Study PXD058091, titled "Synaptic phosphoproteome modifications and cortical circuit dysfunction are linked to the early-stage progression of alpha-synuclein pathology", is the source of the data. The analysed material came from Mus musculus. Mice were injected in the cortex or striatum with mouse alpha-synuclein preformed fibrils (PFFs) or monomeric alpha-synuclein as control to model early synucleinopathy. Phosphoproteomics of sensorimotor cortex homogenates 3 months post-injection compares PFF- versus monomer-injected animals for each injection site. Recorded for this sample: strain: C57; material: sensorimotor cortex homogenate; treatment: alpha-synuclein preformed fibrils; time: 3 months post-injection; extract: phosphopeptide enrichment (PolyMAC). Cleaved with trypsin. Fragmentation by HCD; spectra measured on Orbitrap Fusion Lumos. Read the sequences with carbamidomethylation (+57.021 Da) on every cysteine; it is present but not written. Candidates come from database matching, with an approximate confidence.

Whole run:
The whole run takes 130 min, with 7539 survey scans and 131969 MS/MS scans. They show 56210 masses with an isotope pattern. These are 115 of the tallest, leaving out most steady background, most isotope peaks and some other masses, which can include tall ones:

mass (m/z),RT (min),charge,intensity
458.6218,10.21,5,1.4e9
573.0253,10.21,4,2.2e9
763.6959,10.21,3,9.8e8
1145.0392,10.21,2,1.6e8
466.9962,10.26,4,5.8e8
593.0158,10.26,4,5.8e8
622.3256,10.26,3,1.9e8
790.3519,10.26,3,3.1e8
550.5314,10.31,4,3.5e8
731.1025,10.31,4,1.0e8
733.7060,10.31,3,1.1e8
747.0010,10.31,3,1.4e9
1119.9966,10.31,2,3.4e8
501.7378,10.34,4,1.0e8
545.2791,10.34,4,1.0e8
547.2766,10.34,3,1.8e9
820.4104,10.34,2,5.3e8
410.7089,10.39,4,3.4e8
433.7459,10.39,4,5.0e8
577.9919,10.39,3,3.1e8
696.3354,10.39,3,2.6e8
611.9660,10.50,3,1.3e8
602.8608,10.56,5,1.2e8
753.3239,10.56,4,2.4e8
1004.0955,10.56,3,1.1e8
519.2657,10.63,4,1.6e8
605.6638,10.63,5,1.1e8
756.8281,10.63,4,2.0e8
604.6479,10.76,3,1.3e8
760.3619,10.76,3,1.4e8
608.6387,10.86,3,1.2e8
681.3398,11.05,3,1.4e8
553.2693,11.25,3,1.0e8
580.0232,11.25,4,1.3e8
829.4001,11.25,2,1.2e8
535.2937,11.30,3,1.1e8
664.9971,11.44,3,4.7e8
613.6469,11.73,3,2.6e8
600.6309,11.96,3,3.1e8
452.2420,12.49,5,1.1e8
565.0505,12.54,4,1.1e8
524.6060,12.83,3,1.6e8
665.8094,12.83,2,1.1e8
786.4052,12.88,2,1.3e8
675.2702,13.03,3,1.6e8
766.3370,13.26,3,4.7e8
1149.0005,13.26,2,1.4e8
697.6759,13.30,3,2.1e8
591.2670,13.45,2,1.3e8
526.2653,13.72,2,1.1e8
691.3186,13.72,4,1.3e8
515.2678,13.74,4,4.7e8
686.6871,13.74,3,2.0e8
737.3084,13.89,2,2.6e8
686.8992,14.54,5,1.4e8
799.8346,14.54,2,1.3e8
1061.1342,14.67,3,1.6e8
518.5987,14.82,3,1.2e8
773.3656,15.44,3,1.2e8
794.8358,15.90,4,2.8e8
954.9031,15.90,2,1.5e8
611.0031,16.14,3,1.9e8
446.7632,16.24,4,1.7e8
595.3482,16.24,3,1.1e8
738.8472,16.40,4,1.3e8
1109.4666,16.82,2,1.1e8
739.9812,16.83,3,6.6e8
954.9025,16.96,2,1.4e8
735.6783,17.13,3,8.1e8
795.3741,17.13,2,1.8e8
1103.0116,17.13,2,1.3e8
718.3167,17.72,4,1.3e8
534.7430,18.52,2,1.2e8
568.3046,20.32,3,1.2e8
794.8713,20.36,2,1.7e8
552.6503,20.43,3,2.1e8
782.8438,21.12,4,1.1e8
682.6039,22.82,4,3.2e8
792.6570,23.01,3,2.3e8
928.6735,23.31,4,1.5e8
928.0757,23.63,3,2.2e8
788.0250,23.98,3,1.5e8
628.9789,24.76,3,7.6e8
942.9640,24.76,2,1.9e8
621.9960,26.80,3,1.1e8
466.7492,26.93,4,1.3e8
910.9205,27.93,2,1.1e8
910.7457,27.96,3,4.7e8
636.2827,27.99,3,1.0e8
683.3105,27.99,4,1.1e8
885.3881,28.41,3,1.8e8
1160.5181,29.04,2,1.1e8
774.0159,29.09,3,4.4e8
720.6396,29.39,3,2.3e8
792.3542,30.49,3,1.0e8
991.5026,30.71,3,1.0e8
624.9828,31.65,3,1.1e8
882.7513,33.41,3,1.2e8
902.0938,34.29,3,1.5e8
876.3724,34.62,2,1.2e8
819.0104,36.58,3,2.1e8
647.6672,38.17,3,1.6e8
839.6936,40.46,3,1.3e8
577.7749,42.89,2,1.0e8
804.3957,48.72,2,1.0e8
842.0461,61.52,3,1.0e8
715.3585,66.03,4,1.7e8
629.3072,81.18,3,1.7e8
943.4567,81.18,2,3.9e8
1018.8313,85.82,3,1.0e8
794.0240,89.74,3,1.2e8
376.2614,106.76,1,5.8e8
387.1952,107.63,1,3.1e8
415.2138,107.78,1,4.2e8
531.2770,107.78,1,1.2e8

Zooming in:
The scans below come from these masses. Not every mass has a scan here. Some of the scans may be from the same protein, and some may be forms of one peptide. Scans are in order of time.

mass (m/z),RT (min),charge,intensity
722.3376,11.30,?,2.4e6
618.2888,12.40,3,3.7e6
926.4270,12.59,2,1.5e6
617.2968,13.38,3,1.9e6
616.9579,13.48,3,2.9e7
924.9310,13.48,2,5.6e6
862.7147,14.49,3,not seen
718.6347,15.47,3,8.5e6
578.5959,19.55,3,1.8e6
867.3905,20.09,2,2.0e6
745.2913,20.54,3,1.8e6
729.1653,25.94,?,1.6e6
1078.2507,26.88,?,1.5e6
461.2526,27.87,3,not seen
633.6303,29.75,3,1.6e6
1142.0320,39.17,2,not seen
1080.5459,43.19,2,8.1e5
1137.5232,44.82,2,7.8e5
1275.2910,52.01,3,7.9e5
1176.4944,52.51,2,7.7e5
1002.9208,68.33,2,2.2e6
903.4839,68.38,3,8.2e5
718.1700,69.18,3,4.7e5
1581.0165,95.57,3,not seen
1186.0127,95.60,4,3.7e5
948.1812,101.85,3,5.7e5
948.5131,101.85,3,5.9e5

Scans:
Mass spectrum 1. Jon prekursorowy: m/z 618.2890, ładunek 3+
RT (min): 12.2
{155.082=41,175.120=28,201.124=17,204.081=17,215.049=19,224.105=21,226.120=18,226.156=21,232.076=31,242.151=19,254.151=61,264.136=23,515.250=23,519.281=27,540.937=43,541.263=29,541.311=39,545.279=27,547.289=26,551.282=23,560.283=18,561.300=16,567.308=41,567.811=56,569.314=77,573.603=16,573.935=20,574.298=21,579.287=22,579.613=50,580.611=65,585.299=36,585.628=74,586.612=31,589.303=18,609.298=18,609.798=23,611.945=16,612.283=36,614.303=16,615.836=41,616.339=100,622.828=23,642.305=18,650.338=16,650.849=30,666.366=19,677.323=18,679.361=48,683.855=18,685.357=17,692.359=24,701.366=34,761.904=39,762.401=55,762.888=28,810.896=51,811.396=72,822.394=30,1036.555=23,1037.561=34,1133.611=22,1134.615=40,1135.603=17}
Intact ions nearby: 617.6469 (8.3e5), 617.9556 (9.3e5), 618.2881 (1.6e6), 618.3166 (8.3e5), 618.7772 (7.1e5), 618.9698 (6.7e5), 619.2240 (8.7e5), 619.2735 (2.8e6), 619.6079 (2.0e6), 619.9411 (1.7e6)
What it could be:
1. ACPGLAGSASGSKS(ph)PPATR via the M+1 peak	outside chance, 35%
2. ACPGLAGSAS(ph)GSKSPPATR via the M+1 peak	outside chance, 10%
3. ACPGLAGSASGS(ph)KSPPATR via the M+1 peak	outside chance, 5%
4. ACPGLAGS(ph)ASGSKSPPATR via the M+1 peak	outside chance, 5%
From: Protein capicua homolog (Cic, Q924A2), if the peptide is right
Assigned peaks (top candidate): 175.120 y1+, 204.081 a2+, 232.076 b2+, 541.311 y5+, 585.299 prec-H3PO4+++, 585.628 prec-H3PO4+++ M+1, 611.945 prec-H2O+++, 612.283 prec-NH3+++, 677.323 y14++, 761.904 y17-H3PO4++, 762.401 y17-H3PO4++ M+1, 810.896 y17++, 811.396 y17++ M+1

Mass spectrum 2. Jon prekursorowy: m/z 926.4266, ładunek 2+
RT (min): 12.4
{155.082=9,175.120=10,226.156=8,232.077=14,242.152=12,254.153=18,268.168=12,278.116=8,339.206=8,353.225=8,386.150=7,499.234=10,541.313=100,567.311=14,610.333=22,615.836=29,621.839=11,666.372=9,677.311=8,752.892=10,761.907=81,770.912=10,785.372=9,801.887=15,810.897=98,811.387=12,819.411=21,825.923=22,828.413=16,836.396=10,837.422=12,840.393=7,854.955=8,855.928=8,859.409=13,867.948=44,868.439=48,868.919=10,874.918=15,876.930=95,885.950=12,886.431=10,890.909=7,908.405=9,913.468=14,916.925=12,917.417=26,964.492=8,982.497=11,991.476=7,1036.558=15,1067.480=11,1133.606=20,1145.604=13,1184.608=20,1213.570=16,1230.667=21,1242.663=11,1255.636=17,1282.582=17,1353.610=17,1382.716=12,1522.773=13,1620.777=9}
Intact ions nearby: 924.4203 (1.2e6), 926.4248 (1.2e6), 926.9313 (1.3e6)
What it could be:
1. ACPGLAGSASGSKS(ph)PPATR	probable, 95%
From: Protein capicua homolog (Cic, Q924A2)
Assigned peaks: 155.082 internal-PG, 175.120 y1+, 232.077 b2+, 242.152 internal-GLA, 268.168 internal-PGL, 339.206 internal-PGLA, 386.150 b4+, 499.234 b5+, 541.313 y5+, 610.333 y6-H3PO4+, 677.311 y14++, 761.907 y17-H3PO4++, 785.372 b9+, 801.887 y17-H2O++, 810.897 y17++, 836.396 y7+, 890.909 y18++, 917.417 prec-H2O++, 1067.480 y10+, 1184.608 y13-H3PO4+, 1213.570 b14-H3PO4+, 1255.636 y14-H3PO4+, 1282.582 y13+, 1353.610 y14+, 1522.773 y17-H3PO4+, 1620.777 y17+

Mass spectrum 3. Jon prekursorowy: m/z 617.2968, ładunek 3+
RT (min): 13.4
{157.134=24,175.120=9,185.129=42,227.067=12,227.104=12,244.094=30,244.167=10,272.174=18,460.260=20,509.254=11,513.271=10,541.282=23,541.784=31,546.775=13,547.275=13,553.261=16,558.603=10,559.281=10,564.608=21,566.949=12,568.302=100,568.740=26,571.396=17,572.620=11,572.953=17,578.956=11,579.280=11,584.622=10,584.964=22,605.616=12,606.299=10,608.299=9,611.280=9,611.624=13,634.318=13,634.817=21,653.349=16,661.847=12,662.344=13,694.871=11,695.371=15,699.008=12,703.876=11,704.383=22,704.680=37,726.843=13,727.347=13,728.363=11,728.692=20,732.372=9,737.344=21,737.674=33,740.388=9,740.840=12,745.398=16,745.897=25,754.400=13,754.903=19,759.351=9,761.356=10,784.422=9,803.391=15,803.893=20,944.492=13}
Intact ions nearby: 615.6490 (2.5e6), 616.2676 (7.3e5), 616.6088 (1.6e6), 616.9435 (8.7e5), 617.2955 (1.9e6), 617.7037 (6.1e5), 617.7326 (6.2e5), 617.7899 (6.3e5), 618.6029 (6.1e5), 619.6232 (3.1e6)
What it could be:
1. DQTTSTT(ph)HINHISSVK via the M+1 peak	outside chance, 35%
2. DQTTS(ph)TTHINHISSVK via the M+1 peak	outside chance, 10%
3. DQTTSTTHINHIS(ph)SVK via the M+1 peak	outside chance, 10%
4. DQTTSTTHINHISS(ph)VK via the M+1 peak	outside chance, 5%
From: Protein FAM171B (Fam171b, Q14CH0), if the peptide is right
Assigned peaks (top candidate): 227.067 b2-NH3+, 244.094 b2+, 608.299 y10++, 611.280 prec-NH3+++, 653.349 y12-H3PO4++, 703.876 y13-H3PO4++, 704.383 y13-H3PO4++ M+1, 754.400 y14-H3PO4++, 754.903 y14-H3PO4++ M+1, 784.422 y7+, 803.391 y14++, 803.893 y14++ M+1

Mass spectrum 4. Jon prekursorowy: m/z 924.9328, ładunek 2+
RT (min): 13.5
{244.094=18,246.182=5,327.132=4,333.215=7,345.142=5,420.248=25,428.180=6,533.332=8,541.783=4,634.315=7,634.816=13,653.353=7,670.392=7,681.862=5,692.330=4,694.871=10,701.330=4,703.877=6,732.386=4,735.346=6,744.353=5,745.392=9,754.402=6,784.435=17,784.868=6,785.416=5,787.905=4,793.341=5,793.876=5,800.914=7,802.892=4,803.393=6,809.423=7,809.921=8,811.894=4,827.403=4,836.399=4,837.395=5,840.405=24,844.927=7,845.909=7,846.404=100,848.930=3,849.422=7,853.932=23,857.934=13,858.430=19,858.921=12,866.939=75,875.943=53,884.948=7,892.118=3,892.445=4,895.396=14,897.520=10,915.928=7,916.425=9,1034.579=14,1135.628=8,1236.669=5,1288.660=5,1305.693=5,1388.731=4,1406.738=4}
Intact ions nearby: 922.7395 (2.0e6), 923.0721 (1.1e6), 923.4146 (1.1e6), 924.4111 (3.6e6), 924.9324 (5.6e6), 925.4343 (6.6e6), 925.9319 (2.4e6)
What it could be:
1. DQTTS(ph)TTHINHISSVK	probable, 95%
From: Protein FAM171B (Fam171b, Q14CH0)
Assigned peaks: 244.094 b2+, 246.182 y2+, 327.132 b3-H2O+, 333.215 y3+, 345.142 b3+, 420.248 y4+, 428.180 b4-H2O+, 533.332 y5+, 670.392 y6+, 703.877 y13-H3PO4++, 744.353 y13-NH3++, 754.402 y14-H3PO4++, 784.435 y7+, 793.341 b14-H2O++, 802.892 b15-H3PO4++, 803.393 y14++, 875.943 prec-H3PO4++, 897.520 y8+, 915.928 prec-H2O++, 916.425 prec-NH3++, 1034.579 y9+, 1135.628 y10+, 1236.669 y11+, 1305.693 y12-H3PO4+, 1406.738 y13-H3PO4+

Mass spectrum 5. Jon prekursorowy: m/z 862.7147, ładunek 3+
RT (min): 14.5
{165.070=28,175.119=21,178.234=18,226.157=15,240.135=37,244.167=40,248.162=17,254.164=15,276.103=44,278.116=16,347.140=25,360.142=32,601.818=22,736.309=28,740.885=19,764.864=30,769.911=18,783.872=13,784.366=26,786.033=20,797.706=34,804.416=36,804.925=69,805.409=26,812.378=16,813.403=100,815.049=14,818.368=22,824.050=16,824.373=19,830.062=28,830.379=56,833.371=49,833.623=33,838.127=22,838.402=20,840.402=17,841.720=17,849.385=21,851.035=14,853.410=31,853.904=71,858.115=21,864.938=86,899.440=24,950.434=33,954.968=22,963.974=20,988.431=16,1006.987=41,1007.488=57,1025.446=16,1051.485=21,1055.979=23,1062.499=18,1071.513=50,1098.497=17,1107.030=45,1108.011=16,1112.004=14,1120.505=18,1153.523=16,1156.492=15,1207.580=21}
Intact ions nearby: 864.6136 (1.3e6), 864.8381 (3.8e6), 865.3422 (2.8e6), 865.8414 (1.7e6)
What it could be:
1. M(ox)QAESQS(ph)PTNVDLEDKEREQR	probable, 90%
From: 182 kDa tankyrase-1-binding protein (Tnks1bp1, P58871)
Assigned peaks: 175.119 y1+, 276.103 b2+, 347.140 b3+, 601.818 y9++, 830.062 prec-H3PO4+++, 864.938 y14++, 899.440 y15-H3PO4++, 1006.987 y17-H3PO4++, 1007.488 y17-H3PO4++ M+1, 1055.979 y17++, 1071.513 y8-H2O+, 1107.030 y19-H3PO4++, 1112.004 y18-NH3++, 1120.505 y18++

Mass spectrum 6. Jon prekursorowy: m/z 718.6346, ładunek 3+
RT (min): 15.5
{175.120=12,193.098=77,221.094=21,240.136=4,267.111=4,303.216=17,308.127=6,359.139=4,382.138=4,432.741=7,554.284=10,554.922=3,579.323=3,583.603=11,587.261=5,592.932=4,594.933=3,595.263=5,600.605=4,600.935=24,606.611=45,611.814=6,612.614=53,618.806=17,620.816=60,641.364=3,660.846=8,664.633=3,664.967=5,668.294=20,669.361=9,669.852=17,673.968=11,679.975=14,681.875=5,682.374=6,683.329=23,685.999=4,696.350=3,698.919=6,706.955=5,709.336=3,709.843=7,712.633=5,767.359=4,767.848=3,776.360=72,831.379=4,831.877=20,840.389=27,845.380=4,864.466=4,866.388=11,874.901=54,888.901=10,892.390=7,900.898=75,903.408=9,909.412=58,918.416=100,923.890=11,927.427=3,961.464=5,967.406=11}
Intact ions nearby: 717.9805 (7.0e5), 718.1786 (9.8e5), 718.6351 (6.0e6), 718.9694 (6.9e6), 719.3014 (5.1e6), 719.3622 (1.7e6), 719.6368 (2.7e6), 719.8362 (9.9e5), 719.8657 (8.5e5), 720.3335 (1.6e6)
What it could be:
1. GYSS(ph)QDAEEQDREFEKR	secure, 99%
From: 182 kDa tankyrase-1-binding protein (Tnks1bp1, P58871)
Assigned peaks: 175.120 y1+, 193.098 a2+, 221.094 b2+, 303.216 y2+, 308.127 b3+, 432.741 y6++, 554.284 y8++, 579.323 y4+, 618.806 y9++, 683.329 y10++, 709.843 y11-H2O++, 712.633 prec-H2O+++, 767.359 y12-H2O++, 767.848 y12-NH3++, 776.360 y12++, 831.379 y13-H2O++, 831.877 y13-NH3++, 840.389 y13++, 864.466 y6+, 874.901 y14-H3PO4++, 918.416 y15-H3PO4++, 923.890 y14++, 967.406 y15++

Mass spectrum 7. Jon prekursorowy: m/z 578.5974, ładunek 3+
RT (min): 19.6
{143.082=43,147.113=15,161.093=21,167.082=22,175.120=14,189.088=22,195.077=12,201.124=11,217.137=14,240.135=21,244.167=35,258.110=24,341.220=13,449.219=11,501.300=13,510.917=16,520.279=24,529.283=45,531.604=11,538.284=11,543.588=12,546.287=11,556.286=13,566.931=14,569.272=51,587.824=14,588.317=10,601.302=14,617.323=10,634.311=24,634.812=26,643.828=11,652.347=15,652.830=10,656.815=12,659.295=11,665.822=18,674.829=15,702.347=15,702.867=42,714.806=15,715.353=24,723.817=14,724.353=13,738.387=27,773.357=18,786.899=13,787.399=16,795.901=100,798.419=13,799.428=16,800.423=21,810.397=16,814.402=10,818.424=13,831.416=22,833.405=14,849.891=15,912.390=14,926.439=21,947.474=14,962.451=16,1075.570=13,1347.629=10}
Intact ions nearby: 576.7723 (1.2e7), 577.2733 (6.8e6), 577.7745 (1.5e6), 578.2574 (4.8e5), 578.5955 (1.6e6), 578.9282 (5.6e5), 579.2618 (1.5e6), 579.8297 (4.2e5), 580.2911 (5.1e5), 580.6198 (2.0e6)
What it could be:
1. STVEDFEANTS(ph)PTKK	favoured, 70%
2. STVEDFEANTSPT(ph)KK	outside chance, 10%
3. STVEDFEANT(ph)SPTKK	outside chance, 10%
From: Protein FAM171B (Fam171b, Q14CH0)
Assigned peaks (top candidate): 147.113 y1+, 161.093 a2+, 189.088 b2+, 659.295 y11++, 674.829 y12-H3PO4++, 714.806 y12-H2O++, 723.817 y12++, 724.353 y13-H3PO4++, 773.357 y13++, 926.439 y8+

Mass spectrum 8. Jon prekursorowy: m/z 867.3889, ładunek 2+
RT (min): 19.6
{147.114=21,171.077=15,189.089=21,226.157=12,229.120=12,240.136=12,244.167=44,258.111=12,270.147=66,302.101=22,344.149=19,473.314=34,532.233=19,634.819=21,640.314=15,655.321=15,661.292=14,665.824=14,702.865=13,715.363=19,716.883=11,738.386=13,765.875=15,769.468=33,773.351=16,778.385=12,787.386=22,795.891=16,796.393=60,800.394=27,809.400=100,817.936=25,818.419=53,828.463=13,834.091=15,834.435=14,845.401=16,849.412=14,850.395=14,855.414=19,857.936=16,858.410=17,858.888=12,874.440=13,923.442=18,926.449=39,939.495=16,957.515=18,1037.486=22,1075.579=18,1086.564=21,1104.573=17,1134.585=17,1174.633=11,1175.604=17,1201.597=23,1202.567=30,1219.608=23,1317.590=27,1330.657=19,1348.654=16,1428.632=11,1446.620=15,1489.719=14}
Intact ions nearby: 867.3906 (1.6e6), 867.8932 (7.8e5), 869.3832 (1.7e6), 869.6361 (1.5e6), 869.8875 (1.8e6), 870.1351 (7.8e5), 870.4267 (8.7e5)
What it could be:
1. STVEDFEANTS(ph)PTKK	probable, 95%
From: Protein FAM171B (Fam171b, Q14CH0)
Assigned peaks: 147.114 y1+, 171.077 b2-H2O+, 189.089 b2+, 270.147 b3-H2O+, 344.149 internal-VED, 473.314 y4+, 532.233 b5+, 640.314 y5+, 661.292 b6-H2O+, 773.351 y13++, 818.419 prec-H3PO4++, 828.463 y8-H3PO4+, 855.414 y7+, 858.888 prec-NH3++, 926.449 y8+, 957.515 y9-H3PO4+, 1037.486 y9-H2O+, 1104.573 y10-H3PO4+, 1202.567 y10+, 1219.608 y11-H3PO4+, 1317.590 y11+, 1348.654 y12-H3PO4+, 1428.632 y12-H2O+, 1446.620 y12+, 1489.719 b14-H3PO4+

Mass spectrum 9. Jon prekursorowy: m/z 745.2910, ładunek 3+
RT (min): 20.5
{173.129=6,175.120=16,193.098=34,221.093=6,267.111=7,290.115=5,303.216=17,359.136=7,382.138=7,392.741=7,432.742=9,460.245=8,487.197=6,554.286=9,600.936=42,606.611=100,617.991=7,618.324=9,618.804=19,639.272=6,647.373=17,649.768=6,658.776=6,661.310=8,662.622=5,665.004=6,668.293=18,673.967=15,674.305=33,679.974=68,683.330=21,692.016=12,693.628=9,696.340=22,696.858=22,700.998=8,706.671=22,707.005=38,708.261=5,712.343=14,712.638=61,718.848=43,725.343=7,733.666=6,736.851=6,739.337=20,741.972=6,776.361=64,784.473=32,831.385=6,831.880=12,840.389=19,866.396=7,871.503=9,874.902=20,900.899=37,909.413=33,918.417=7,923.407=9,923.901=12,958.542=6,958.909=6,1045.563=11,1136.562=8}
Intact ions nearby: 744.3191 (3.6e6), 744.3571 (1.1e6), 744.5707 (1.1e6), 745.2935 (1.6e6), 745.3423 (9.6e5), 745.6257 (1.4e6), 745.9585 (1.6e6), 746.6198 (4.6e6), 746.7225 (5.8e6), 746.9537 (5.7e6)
Against scan 6, the neutral mass is about 79.97 Da heavier. Recurring here: scan 6's y1+, y2+, y6++, y8++, y9++, y10++, y12++ and y13++.
What it could be:
1. GYS(ph)S(ph)QDAEEQDREFEKR	secure, 98%
From: 182 kDa tankyrase-1-binding protein (Tnks1bp1, P58871)
Assigned peaks: 175.120 y1+, 193.098 a2+, 221.093 b2+, 290.115 b3-H3PO4+, 303.216 y2+, 432.742 y6++, 554.286 y8++, 618.804 y9++, 683.330 y10++, 712.638 prec-H3PO4+++, 718.848 y11++, 776.361 y12++, 831.385 y13-H2O++, 831.880 y13-NH3++, 840.389 y13++, 874.902 y14-H3PO4++

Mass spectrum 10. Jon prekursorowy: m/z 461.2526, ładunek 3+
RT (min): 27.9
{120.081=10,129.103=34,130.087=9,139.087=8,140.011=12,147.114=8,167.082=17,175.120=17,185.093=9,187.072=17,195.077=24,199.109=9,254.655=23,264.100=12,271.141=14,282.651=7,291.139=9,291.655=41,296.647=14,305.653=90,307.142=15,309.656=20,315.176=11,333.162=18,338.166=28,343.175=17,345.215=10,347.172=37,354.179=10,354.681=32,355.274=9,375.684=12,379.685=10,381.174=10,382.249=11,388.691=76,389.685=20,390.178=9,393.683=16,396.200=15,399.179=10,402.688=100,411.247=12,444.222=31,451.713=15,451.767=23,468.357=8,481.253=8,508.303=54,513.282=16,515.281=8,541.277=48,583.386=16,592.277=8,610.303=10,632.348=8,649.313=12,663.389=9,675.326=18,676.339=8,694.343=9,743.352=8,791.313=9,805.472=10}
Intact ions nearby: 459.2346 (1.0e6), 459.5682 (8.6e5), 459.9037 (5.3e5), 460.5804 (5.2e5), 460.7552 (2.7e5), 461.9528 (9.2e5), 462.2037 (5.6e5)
What it could be:
1. KLGT(ph)PPSLPHVR	probable, 90%
From: Ubiquitin carboxyl-terminal hydrolase 33 (Usp33, Q8R5K2)
Assigned peaks: 175.120 y1+, 254.655 y4++, 382.249 b4-H3PO4+, 411.247 y3+, 451.767 y8++, 508.303 y4+, 663.389 b7-H3PO4+, 743.352 b7-H2O+, 805.472 y7+

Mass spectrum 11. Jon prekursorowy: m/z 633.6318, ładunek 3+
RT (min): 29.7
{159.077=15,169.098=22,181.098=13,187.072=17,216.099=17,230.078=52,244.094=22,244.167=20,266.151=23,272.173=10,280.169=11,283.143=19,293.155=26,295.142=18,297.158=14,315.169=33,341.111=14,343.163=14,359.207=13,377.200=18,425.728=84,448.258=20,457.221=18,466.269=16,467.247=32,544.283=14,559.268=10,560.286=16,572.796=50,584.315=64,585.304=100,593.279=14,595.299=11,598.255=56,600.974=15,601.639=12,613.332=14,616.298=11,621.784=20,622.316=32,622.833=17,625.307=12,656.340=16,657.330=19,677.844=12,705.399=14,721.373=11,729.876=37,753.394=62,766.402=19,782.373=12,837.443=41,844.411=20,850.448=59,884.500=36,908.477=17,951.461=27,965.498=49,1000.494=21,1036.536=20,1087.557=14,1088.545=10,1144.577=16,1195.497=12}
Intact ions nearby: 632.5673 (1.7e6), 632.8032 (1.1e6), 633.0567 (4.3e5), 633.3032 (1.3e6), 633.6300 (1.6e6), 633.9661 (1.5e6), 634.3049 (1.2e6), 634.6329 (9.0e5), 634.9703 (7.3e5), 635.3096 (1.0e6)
What it could be:
1. GEGVSQVGPGT(ph)PPAPESPR	secure, 99%
From: 182 kDa tankyrase-1-binding protein (Tnks1bp1, P58871)
Assigned peaks: 159.077 a2+, 169.098 internal-PA, 187.072 b2+, 216.099 a3+, 244.094 b3+, 266.151 internal-PPA, 272.173 y2+, 293.155 y5++, 315.169 a4+, 343.163 b4+, 359.207 y3+, 377.200 y7++, 425.728 y8++, 467.247 y9-H3PO4++, 544.283 y11-H3PO4++, 572.796 y12-H3PO4++, 585.304 y5+, 593.279 y11++, 600.974 prec-H3PO4+++, 621.784 y12++, 656.340 y6+, 657.330 b7+, 729.876 y15-H3PO4++, 753.394 y7+, 850.448 y8+, 951.461 b11-H3PO4+, 1087.557 y11-H3PO4+, 1144.577 y12-H3PO4+

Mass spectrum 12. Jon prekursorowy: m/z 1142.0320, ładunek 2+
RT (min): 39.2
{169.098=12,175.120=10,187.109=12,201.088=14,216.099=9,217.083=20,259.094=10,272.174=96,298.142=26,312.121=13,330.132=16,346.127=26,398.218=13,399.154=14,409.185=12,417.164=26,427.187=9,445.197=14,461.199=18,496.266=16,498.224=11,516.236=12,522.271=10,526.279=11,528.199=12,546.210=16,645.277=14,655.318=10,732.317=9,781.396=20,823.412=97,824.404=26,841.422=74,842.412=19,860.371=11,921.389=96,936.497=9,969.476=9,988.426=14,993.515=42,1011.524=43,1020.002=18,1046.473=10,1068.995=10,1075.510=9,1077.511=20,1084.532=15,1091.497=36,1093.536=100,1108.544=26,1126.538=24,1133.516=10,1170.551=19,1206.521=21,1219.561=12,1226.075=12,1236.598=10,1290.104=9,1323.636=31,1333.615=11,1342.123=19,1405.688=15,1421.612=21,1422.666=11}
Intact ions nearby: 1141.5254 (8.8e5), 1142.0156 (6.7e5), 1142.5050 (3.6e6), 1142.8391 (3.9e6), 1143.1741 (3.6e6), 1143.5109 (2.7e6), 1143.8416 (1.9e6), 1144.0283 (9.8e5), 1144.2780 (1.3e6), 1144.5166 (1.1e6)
What it could be:
1. DVGHLEEGASGGLLS(ph)PSTPHSR	uncertain, 55%
From: 182 kDa tankyrase-1-binding protein (Tnks1bp1, P58871), if the peptide is right
Assigned peaks: 175.120 y1+, 187.109 a2+, 409.185 b4+, 496.266 y4+, 522.271 b5+, 781.396 y7+, 1075.510 y21-H2O++, 1133.516 prec-NH3++

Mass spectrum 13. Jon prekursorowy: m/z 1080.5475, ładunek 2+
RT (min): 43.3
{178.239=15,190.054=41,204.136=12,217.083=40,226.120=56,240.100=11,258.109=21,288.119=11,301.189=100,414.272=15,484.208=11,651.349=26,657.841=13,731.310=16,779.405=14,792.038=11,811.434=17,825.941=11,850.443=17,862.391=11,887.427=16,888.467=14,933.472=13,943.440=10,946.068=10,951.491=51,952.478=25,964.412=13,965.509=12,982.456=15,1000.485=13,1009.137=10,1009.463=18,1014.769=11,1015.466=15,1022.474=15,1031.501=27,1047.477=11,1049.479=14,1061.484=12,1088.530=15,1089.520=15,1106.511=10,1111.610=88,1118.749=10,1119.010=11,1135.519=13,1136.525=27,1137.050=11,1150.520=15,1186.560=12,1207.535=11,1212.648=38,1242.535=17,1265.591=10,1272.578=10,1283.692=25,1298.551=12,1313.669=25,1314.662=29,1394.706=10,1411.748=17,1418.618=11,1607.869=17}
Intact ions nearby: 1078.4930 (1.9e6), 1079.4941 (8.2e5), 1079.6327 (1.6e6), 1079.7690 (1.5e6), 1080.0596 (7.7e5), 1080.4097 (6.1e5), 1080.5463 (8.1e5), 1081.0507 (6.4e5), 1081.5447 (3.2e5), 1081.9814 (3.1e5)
What it could be:
1. AQSVS(ph)PVQATPSGGSAQLLPGK	favoured, 75%
2. AQS(ph)VSPVQATPSGGSAQLLPGK	outside chance, 15%
From: Protein capicua homolog (Cic, Q924A2)
Assigned peaks (top candidate): 204.136 y2+, 301.189 y3+, 414.272 y4+, 651.349 b7-H3PO4+, 731.310 b7-H2O+, 779.405 b8-H3PO4+, 850.443 b9-H3PO4+, 951.491 b10-H3PO4+, 1049.479 b10+, 1111.610 y12+, 1212.648 y13+, 1272.578 b13-H2O+, 1283.692 y14+, 1394.706 y15-NH3+, 1411.748 y15+, 1607.869 y17+

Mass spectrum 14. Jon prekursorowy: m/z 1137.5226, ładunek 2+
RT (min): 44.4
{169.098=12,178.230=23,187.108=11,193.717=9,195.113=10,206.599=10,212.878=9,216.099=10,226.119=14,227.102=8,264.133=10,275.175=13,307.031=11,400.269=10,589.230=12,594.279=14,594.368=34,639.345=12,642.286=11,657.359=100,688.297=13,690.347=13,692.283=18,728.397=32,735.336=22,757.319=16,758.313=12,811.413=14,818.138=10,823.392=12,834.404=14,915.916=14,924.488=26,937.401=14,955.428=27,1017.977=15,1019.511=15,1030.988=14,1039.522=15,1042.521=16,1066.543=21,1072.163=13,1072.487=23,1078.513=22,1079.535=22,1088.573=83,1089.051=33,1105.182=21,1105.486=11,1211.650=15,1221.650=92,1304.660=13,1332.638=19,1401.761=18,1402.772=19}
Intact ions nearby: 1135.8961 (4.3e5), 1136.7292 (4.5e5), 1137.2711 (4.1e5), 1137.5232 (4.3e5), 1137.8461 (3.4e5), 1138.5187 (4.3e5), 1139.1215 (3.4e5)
What it could be:
1. SQGGGDSVS(ph)PTPPEGLAPGVEAGK	favoured, 75%
2. SQGGGDSVSPT(ph)PPEGLAPGVEAGK	outside chance, 15%
From: Active breakpoint cluster region-related protein (Abr, Q5SSL4)
Assigned peaks (top candidate): 187.108 y2-NH3+, 216.099 b2+, 226.119 internal-APG, 275.175 y3+, 589.230 b7+, 639.345 y7-H2O+, 657.359 y7+, 688.297 b8+, 728.397 y8+, 757.319 b9-H3PO4+, 834.404 y17-H2O++, 955.428 b11-H3PO4+, 1221.650 y13+, 1401.761 y15-H2O+, 1402.772 y15-H2O+ M+1

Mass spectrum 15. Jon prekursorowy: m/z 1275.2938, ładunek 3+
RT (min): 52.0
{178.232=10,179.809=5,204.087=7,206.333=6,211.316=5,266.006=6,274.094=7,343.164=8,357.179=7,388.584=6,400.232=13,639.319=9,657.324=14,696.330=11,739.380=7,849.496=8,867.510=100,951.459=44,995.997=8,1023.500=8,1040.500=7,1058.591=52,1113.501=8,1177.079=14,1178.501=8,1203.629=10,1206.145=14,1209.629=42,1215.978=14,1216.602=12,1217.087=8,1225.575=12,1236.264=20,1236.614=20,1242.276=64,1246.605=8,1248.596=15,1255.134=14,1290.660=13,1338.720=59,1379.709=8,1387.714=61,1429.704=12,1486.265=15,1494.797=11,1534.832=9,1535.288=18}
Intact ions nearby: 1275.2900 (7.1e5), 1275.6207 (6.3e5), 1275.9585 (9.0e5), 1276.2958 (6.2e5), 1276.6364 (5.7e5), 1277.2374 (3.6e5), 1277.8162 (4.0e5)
What it could be:
1. GEGVSQVGPGT(ph)PPAPES(ph)PRKPISGVQGNDPGISLPQR via the M+1 peak	outside chance, 35%
2. GEGVS(ph)QVGPGTPPAPES(ph)PRKPISGVQGNDPGISLPQR via the M+1 peak	outside chance, 20%
From: 182 kDa tankyrase-1-binding protein (Tnks1bp1, P58871), if the peptide is right
Assigned peaks (top candidate): 343.164 b4+, 400.232 y3+, 639.319 b7-H2O+, 657.324 b7+, 696.330 b8-H2O+, 849.496 y8-H2O+, 867.510 y8+, 951.459 b11-H3PO4+, 1058.591 y20++, 1206.145 y23-H3PO4++, 1216.602 b14-H3PO4+, 1255.134 y23++, 1290.660 y24++, 1338.720 y26-H3PO4++, 1387.714 y26++

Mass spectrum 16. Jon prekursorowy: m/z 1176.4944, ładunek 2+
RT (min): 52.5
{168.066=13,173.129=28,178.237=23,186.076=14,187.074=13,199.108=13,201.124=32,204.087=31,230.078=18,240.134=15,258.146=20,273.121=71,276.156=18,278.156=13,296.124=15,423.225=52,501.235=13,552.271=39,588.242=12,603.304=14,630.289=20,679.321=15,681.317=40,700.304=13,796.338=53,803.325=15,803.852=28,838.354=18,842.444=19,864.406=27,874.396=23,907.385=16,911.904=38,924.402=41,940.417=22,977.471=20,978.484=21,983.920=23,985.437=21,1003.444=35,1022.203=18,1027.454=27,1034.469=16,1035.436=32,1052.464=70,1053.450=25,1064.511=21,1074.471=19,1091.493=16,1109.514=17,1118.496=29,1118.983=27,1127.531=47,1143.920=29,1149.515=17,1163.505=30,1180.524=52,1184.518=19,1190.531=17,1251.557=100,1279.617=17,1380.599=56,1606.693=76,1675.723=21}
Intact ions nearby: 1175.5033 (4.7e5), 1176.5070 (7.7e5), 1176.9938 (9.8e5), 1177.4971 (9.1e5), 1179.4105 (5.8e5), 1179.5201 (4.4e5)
What it could be:
1. SLSSGFS(ph)PEEAQQQDEEFEK	probable, 95%
From: 182 kDa tankyrase-1-binding protein (Tnks1bp1, P58871)
Assigned peaks: 173.129 a2+, 201.124 b2+, 258.146 y2-H2O+, 276.156 y2+, 423.225 y3+, 552.271 y4+, 681.317 y5+, 796.338 y6+, 803.852 y13++, 838.354 y14-H3PO4++, 874.396 b9-H3PO4+, 907.385 y7-NH3+, 911.904 y15-H3PO4++, 924.402 y7+, 940.417 y16-H3PO4++, 983.920 y17-H3PO4++, 1003.444 b10-H3PO4+, 1027.454 y18-H3PO4++, 1034.469 y8-H2O+, 1035.436 y8-NH3+, 1052.464 y8+, 1074.471 b11-H3PO4+, 1163.505 y9-NH3+, 1180.524 y9+, 1251.557 y10+, 1380.599 y11+, 1606.693 y13+, 1675.723 y14-H3PO4+

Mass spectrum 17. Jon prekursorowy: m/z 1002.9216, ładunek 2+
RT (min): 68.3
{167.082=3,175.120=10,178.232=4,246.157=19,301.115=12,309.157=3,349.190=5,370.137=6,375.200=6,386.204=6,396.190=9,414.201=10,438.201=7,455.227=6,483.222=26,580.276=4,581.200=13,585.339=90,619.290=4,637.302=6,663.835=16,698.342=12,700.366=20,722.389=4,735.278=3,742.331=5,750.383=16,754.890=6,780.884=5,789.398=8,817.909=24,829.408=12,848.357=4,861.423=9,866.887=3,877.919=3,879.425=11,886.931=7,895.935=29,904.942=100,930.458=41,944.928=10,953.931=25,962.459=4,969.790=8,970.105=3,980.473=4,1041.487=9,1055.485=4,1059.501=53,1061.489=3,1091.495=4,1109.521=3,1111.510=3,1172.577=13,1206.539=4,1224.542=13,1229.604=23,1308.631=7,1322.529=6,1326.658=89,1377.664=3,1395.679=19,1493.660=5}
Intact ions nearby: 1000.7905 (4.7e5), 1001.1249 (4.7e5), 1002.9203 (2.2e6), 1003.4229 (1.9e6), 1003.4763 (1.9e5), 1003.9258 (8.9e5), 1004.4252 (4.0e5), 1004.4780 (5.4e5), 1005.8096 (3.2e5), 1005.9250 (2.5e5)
What it could be:
1. SSGS(ph)LS(ph)PGLETEDPLEAR	uncertain, 55%
2. SS(ph)GSLS(ph)PGLETEDPLEAR	outside chance, 20%
3. S(ph)SGSLS(ph)PGLETEDPLEAR	outside chance, 20%
From: 182 kDa tankyrase-1-binding protein (Tnks1bp1, P58871)
Assigned peaks (top candidate): 175.120 y1+, 246.157 y2+, 301.115 b4-H3PO4+, 375.200 y3+, 414.201 b5-H3PO4+, 581.200 b6-H3PO4+, 585.339 y5+, 663.835 y12++, 698.342 y13-H3PO4++, 700.366 y6+, 735.278 b8-H3PO4+, 754.890 y14-H3PO4++, 829.408 y7+, 848.357 b9-H3PO4+, 930.458 y8+, 953.931 prec-H3PO4++, 1041.487 y9-H2O+, 1059.501 y9+, 1172.577 y10+, 1229.604 y11+, 1322.529 b13-H3PO4+, 1326.658 y12+, 1395.679 y13-H3PO4+, 1493.660 y13+

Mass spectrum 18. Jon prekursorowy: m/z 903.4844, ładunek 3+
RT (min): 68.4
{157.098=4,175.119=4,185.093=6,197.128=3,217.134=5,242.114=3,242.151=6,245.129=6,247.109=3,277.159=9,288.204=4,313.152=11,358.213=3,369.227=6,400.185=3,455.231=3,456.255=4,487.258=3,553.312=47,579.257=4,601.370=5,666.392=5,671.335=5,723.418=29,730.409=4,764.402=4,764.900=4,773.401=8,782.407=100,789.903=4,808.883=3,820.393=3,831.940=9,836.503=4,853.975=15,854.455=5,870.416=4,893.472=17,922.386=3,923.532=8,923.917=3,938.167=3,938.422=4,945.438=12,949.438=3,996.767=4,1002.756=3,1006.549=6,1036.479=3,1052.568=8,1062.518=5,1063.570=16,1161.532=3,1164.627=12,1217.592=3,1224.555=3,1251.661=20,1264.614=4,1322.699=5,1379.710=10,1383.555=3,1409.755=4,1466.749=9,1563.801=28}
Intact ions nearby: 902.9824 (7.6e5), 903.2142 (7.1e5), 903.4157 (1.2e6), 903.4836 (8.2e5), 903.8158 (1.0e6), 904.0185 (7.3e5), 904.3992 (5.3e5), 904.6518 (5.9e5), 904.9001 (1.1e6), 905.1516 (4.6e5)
What it could be:
1. HSSNATHHADKIPFLESLGLPSPPR	probable, 90%
From: Anion exchange protein (Slc4a4, E9Q8N8)
Assigned peaks: 175.119 y1+, 277.159 y5++, 358.213 internal-IPF, 369.227 y3+, 456.255 y4+, 487.258 internal-PFLE, 553.312 y5+, 666.392 y6+, 723.418 y7+, 820.393 b15-NH3++, 836.503 y8+, 923.532 y9+, 1052.568 y10+, 1409.755 y13+

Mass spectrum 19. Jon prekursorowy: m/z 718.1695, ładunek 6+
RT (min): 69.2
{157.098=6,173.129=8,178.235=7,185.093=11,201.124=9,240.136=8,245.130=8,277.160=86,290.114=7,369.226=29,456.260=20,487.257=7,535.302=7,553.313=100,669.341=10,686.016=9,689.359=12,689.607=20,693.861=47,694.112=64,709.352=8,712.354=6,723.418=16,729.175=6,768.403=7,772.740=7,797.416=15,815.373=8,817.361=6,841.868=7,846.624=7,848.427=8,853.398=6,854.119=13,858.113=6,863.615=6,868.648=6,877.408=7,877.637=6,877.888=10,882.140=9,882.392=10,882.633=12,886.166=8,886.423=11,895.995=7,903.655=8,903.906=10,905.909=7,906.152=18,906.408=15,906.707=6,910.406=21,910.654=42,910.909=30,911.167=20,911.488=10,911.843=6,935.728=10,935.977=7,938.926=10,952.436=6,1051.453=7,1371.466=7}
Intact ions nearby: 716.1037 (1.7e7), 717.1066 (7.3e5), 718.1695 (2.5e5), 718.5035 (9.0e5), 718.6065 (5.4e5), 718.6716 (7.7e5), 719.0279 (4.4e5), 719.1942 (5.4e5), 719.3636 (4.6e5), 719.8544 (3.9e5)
What it could be:
1. GSLDSDNDDEKDPQHSSNATHHADKIPFLES(ph)LGLPSPPR	outside chance, 30%
2. GSLDS(ph)DNDDEKDPQHSSNATHHADKIPFLESLGLPSPPR	outside chance, 10%
3. GS(ph)LDSDNDDEKDPQHSSNATHHADKIPFLESLGLPSPPR	outside chance, 10%
From: Anion exchange protein (Slc4a4, E9Q8N8), if the peptide is right
Assigned peaks (top candidate): 240.136 b3-H2O+, 277.160 y5++, 369.226 y3+, 456.260 y4+, 487.257 internal-PFLE, 535.302 y5-H2O+, 553.313 y5+, 723.418 y7+

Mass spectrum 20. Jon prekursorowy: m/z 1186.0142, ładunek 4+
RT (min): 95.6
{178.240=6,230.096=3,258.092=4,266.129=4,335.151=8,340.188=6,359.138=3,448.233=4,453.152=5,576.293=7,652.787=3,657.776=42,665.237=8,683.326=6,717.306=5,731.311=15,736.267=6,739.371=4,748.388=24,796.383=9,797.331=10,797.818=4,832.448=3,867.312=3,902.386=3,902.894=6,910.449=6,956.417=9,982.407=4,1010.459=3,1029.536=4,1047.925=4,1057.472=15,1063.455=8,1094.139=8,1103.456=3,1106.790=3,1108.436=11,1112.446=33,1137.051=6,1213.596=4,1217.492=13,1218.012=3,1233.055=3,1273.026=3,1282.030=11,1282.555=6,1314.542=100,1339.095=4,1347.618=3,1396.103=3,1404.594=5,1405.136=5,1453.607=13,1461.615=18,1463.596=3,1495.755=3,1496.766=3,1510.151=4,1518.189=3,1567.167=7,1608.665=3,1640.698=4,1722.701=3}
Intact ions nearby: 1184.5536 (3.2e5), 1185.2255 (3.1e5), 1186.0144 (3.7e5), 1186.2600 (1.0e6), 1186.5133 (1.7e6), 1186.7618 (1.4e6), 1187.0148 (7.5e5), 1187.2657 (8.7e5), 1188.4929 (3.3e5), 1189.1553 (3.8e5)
What it could be:
1. (ac)-SRS(ph)PDAKEDPVECPLCMEPLEIDDINFFPCTCGYQICR	probable, 95%
2. (ac)-S(ph)RSPDAKEDPVECPLCMEPLEIDDINFFPCTCGYQICR	outside chance, 5%
From: CCR4-NOT transcription complex subunit 4 (Cnot4, Q8BT14)
Assigned peaks (top candidate): 230.096 internal-CP-CO, 258.092 internal-CP, 335.151 y2+, 340.188 internal-EPL, 359.138 internal-PCT, 448.233 y3+, 453.152 b3+, 576.293 y4+, 652.787 b11++, 657.776 y10++, 665.237 b5+, 683.326 internal-PLEIDD, 717.306 b12++, 731.311 y11++, 736.267 b6+, 796.383 y6+, 797.331 b13++, 902.386 b15++, 902.894 b15++ M+1, 956.417 y7+, 982.407 b16++, 1010.459 b9-H3PO4+, 1047.925 b17++, 1057.472 y8+, 1063.455 b18-H3PO4++, 1094.139 b27+++, 1103.456 b18-H2O++, 1108.436 b9+, 1112.446 b18++, 1217.492 y9+, 1233.055 b21-H3PO4++, 1273.026 b21-H2O++, 1282.030 b21++, 1314.542 y10+, 1396.103 b23++, 1453.607 b24++, 1461.615 y11+, 1510.151 b25++, 1518.189 b26-H3PO4++, 1567.167 b26++, 1608.665 y12+, 1640.698 b27++, 1722.701 y13+

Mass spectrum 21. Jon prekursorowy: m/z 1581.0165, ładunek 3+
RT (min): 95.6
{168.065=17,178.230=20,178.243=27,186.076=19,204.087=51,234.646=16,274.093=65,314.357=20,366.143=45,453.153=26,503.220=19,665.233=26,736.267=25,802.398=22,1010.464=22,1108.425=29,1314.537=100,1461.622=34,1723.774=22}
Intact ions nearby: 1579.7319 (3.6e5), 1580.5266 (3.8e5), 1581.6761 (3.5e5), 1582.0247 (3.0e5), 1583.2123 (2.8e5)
The same neutral mass as scan 20, in a different charge state and at about the same time. The peaks in common include scan 20's b3+, b5+, b6+, b9+, y10+ and y11+.
What it could be:
1. (ac)-SRS(ph)PDAKEDPVECPLCMEPLEIDDINFFPCTCGYQICR	uncertain, 55%
2. (ac)-S(ph)RSPDAKEDPVECPLCMEPLEIDDINFFPCTCGYQICR	outside chance, 5%
From: CCR4-NOT transcription complex subunit 4 (Cnot4, Q8BT14), if the peptide is right
Assigned peaks (top candidate): 453.153 b3+, 665.233 b5+, 736.267 b6+, 1010.464 b9-H3PO4+, 1108.425 b9+, 1314.537 y10+, 1461.622 y11+

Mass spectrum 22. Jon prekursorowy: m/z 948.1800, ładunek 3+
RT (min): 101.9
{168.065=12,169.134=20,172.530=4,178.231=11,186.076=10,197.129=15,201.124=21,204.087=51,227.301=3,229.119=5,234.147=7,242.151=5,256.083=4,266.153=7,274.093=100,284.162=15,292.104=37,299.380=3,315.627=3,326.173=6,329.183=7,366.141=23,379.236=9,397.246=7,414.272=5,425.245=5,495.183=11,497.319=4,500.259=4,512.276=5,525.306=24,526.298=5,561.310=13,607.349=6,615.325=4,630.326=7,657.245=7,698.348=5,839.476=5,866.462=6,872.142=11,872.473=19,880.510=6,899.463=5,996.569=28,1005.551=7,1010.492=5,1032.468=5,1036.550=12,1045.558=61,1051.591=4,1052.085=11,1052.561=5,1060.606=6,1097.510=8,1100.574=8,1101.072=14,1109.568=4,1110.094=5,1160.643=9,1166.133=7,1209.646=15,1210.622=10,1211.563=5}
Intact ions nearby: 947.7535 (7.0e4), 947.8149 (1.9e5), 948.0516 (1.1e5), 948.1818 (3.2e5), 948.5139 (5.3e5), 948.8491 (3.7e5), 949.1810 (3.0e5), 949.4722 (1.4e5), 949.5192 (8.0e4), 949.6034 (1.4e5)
What it could be:
1. DIPVSLQPVLDTLLQLSGPKS(ph)PMVSK	probable, 90%
From: WD repeat-containing protein 81 (Wdr81, Q5ND34)
Assigned peaks: 201.124 a2+, 229.119 b2+, 234.147 y2+, 266.153 internal-PVS-H2O, 284.162 internal-PVS, 326.173 b3+, 329.183 internal-SLQ, 397.246 a4+, 425.245 b4+, 512.276 b5+, 525.306 internal-PVSLQ, 561.310 y5+, 607.349 b6-H2O+, 630.326 y6-H3PO4+, 872.142 y24+++, 872.473 y24+++ M+1, 996.569 y19-H3PO4++, 1010.492 y9+, 1036.550 y19-H2O++, 1045.558 y19++, 1060.606 y20-H3PO4++, 1097.510 y10+, 1100.574 y20-H2O++, 1101.072 y20-NH3++, 1160.643 y22-H3PO4++, 1166.133 y21++, 1209.646 y22++

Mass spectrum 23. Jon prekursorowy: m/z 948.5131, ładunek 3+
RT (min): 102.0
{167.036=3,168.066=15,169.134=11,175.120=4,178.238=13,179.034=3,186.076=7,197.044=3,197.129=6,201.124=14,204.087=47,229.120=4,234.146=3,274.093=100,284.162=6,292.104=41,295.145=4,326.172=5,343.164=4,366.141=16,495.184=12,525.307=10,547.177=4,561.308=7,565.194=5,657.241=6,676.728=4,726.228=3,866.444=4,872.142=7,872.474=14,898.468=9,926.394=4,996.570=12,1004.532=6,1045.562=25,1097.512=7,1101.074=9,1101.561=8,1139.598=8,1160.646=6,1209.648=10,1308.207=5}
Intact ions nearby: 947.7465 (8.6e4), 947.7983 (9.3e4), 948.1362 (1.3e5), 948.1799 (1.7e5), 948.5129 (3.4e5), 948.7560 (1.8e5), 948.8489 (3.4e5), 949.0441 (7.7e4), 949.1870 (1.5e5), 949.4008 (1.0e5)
What it could be:
1. DIPVSLQPVLDTLLQLSGPKS(ph)PMVSK via the M+1 peak	favoured, 70%
2. DIPVSLQPVLDTLLQLS(ph)GPKSPMVSK via the M+1 peak	outside chance, 15%
From: WD repeat-containing protein 81 (Wdr81, Q5ND34)
Assigned peaks (top candidate): 201.124 a2+, 229.120 b2+, 234.146 y2+, 284.162 internal-PVS, 326.172 b3+, 525.307 internal-PVSLQ, 561.308 y5+, 872.142 y24+++, 872.474 y24+++ M+1, 996.570 y19-H3PO4++, 1045.562 y19++, 1097.512 y10+, 1101.074 y20-NH3++, 1160.646 y22-H3PO4++, 1209.648 y22++

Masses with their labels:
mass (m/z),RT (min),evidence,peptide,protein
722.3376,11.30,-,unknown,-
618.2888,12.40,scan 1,ACPGLAGSASGSKS(ph)PPATR via the M+1 peak (only a guess),"Cic, if the peptide is right"
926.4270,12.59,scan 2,ACPGLAGSASGSKS(ph)PPATR,Cic
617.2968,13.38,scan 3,DQTTSTT(ph)HINHISSVK via the M+1 peak (only a guess),"Fam171b, if the peptide is right"
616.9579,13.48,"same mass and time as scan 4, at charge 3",DQTTS(ph)TTHINHISSVK,Fam171b
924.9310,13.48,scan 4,DQTTS(ph)TTHINHISSVK,Fam171b
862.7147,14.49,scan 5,M(ox)QAESQS(ph)PTNVDLEDKEREQR,Tnks1bp1
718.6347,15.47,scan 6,GYSS(ph)QDAEEQDREFEKR,Tnks1bp1
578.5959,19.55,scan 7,STVEDFEANTS(ph)PTKK (site uncertain),Fam171b
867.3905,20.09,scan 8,STVEDFEANTS(ph)PTKK,Fam171b
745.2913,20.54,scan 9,GYS(ph)S(ph)QDAEEQDREFEKR,Tnks1bp1
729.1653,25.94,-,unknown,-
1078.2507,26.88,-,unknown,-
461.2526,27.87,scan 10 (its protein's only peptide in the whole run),KLGT(ph)PPSLPHVR,Usp33 (rests on one peptide)
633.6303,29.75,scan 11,GEGVSQVGPGT(ph)PPAPESPR,Tnks1bp1
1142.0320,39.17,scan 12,DVGHLEEGASGGLLS(ph)PSTPHSR (uncertain),"Tnks1bp1, if the peptide is right"
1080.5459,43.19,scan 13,AQSVS(ph)PVQATPSGGSAQLLPGK (site uncertain),Cic
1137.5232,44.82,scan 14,SQGGGDSVS(ph)PTPPEGLAPGVEAGK (site uncertain),Abr
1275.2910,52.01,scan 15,GEGVSQVGPGT(ph)PPAPES(ph)PRKPISGVQGNDPGISLPQR via the M+1 peak (only a guess),"Tnks1bp1, if the peptide is right"
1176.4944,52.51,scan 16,SLSSGFS(ph)PEEAQQQDEEFEK,Tnks1bp1
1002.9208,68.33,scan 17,SSGS(ph)LS(ph)PGLETEDPLEAR (site uncertain),Tnks1bp1
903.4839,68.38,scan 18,HSSNATHHADKIPFLESLGLPSPPR,Slc4a4
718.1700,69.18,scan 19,GSLDSDNDDEKDPQHSSNATHHADKIPFLES(ph)LGLPSPPR (only a guess),"Slc4a4, if the peptide is right"
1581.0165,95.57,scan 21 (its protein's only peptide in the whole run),(ac)-SRS(ph)PDAKEDPVECPLCMEPLEIDDINFFPCTCGYQICR (uncertain),"Cnot4, if the peptide is right (rests on one peptide)"
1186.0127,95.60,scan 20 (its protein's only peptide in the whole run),(ac)-SRS(ph)PDAKEDPVECPLCMEPLEIDDINFFPCTCGYQICR (site uncertain),Cnot4 (rests on one peptide)
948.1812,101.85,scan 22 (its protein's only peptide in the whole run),DIPVSLQPVLDTLLQLSGPKS(ph)PMVSK,Wdr81 (rests on one peptide)
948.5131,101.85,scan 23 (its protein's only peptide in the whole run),DIPVSLQPVLDTLLQLSGPKS(ph)PMVSK via the M+1 peak (site uncertain),Wdr81 (rests on one peptide)

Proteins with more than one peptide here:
- Scans 2 and 13: 2 peptides of Protein capicua homolog (Cic, Q924A2). These scans cover residues 7-25 and 1805-1826 of its 2510 residues. Scan 1 may belong here too.
- Scans 4, 7 and 8: 2 peptides of Protein FAM171B (Fam171b, Q14CH0). These scans cover residues 401-416 and 782-796 of its 825 residues. Scan 3 may belong here too.
- Scans 5, 6, 9, 11, 16 and 17: 5 peptides of 182 kDa tankyrase-1-binding protein (Tnks1bp1, P58871). These scans cover residues 523-541, 909-925, 974-993, 1057-1077 and 1370-1387 of its 1720 residues. Scans 12 and 15 may belong here too.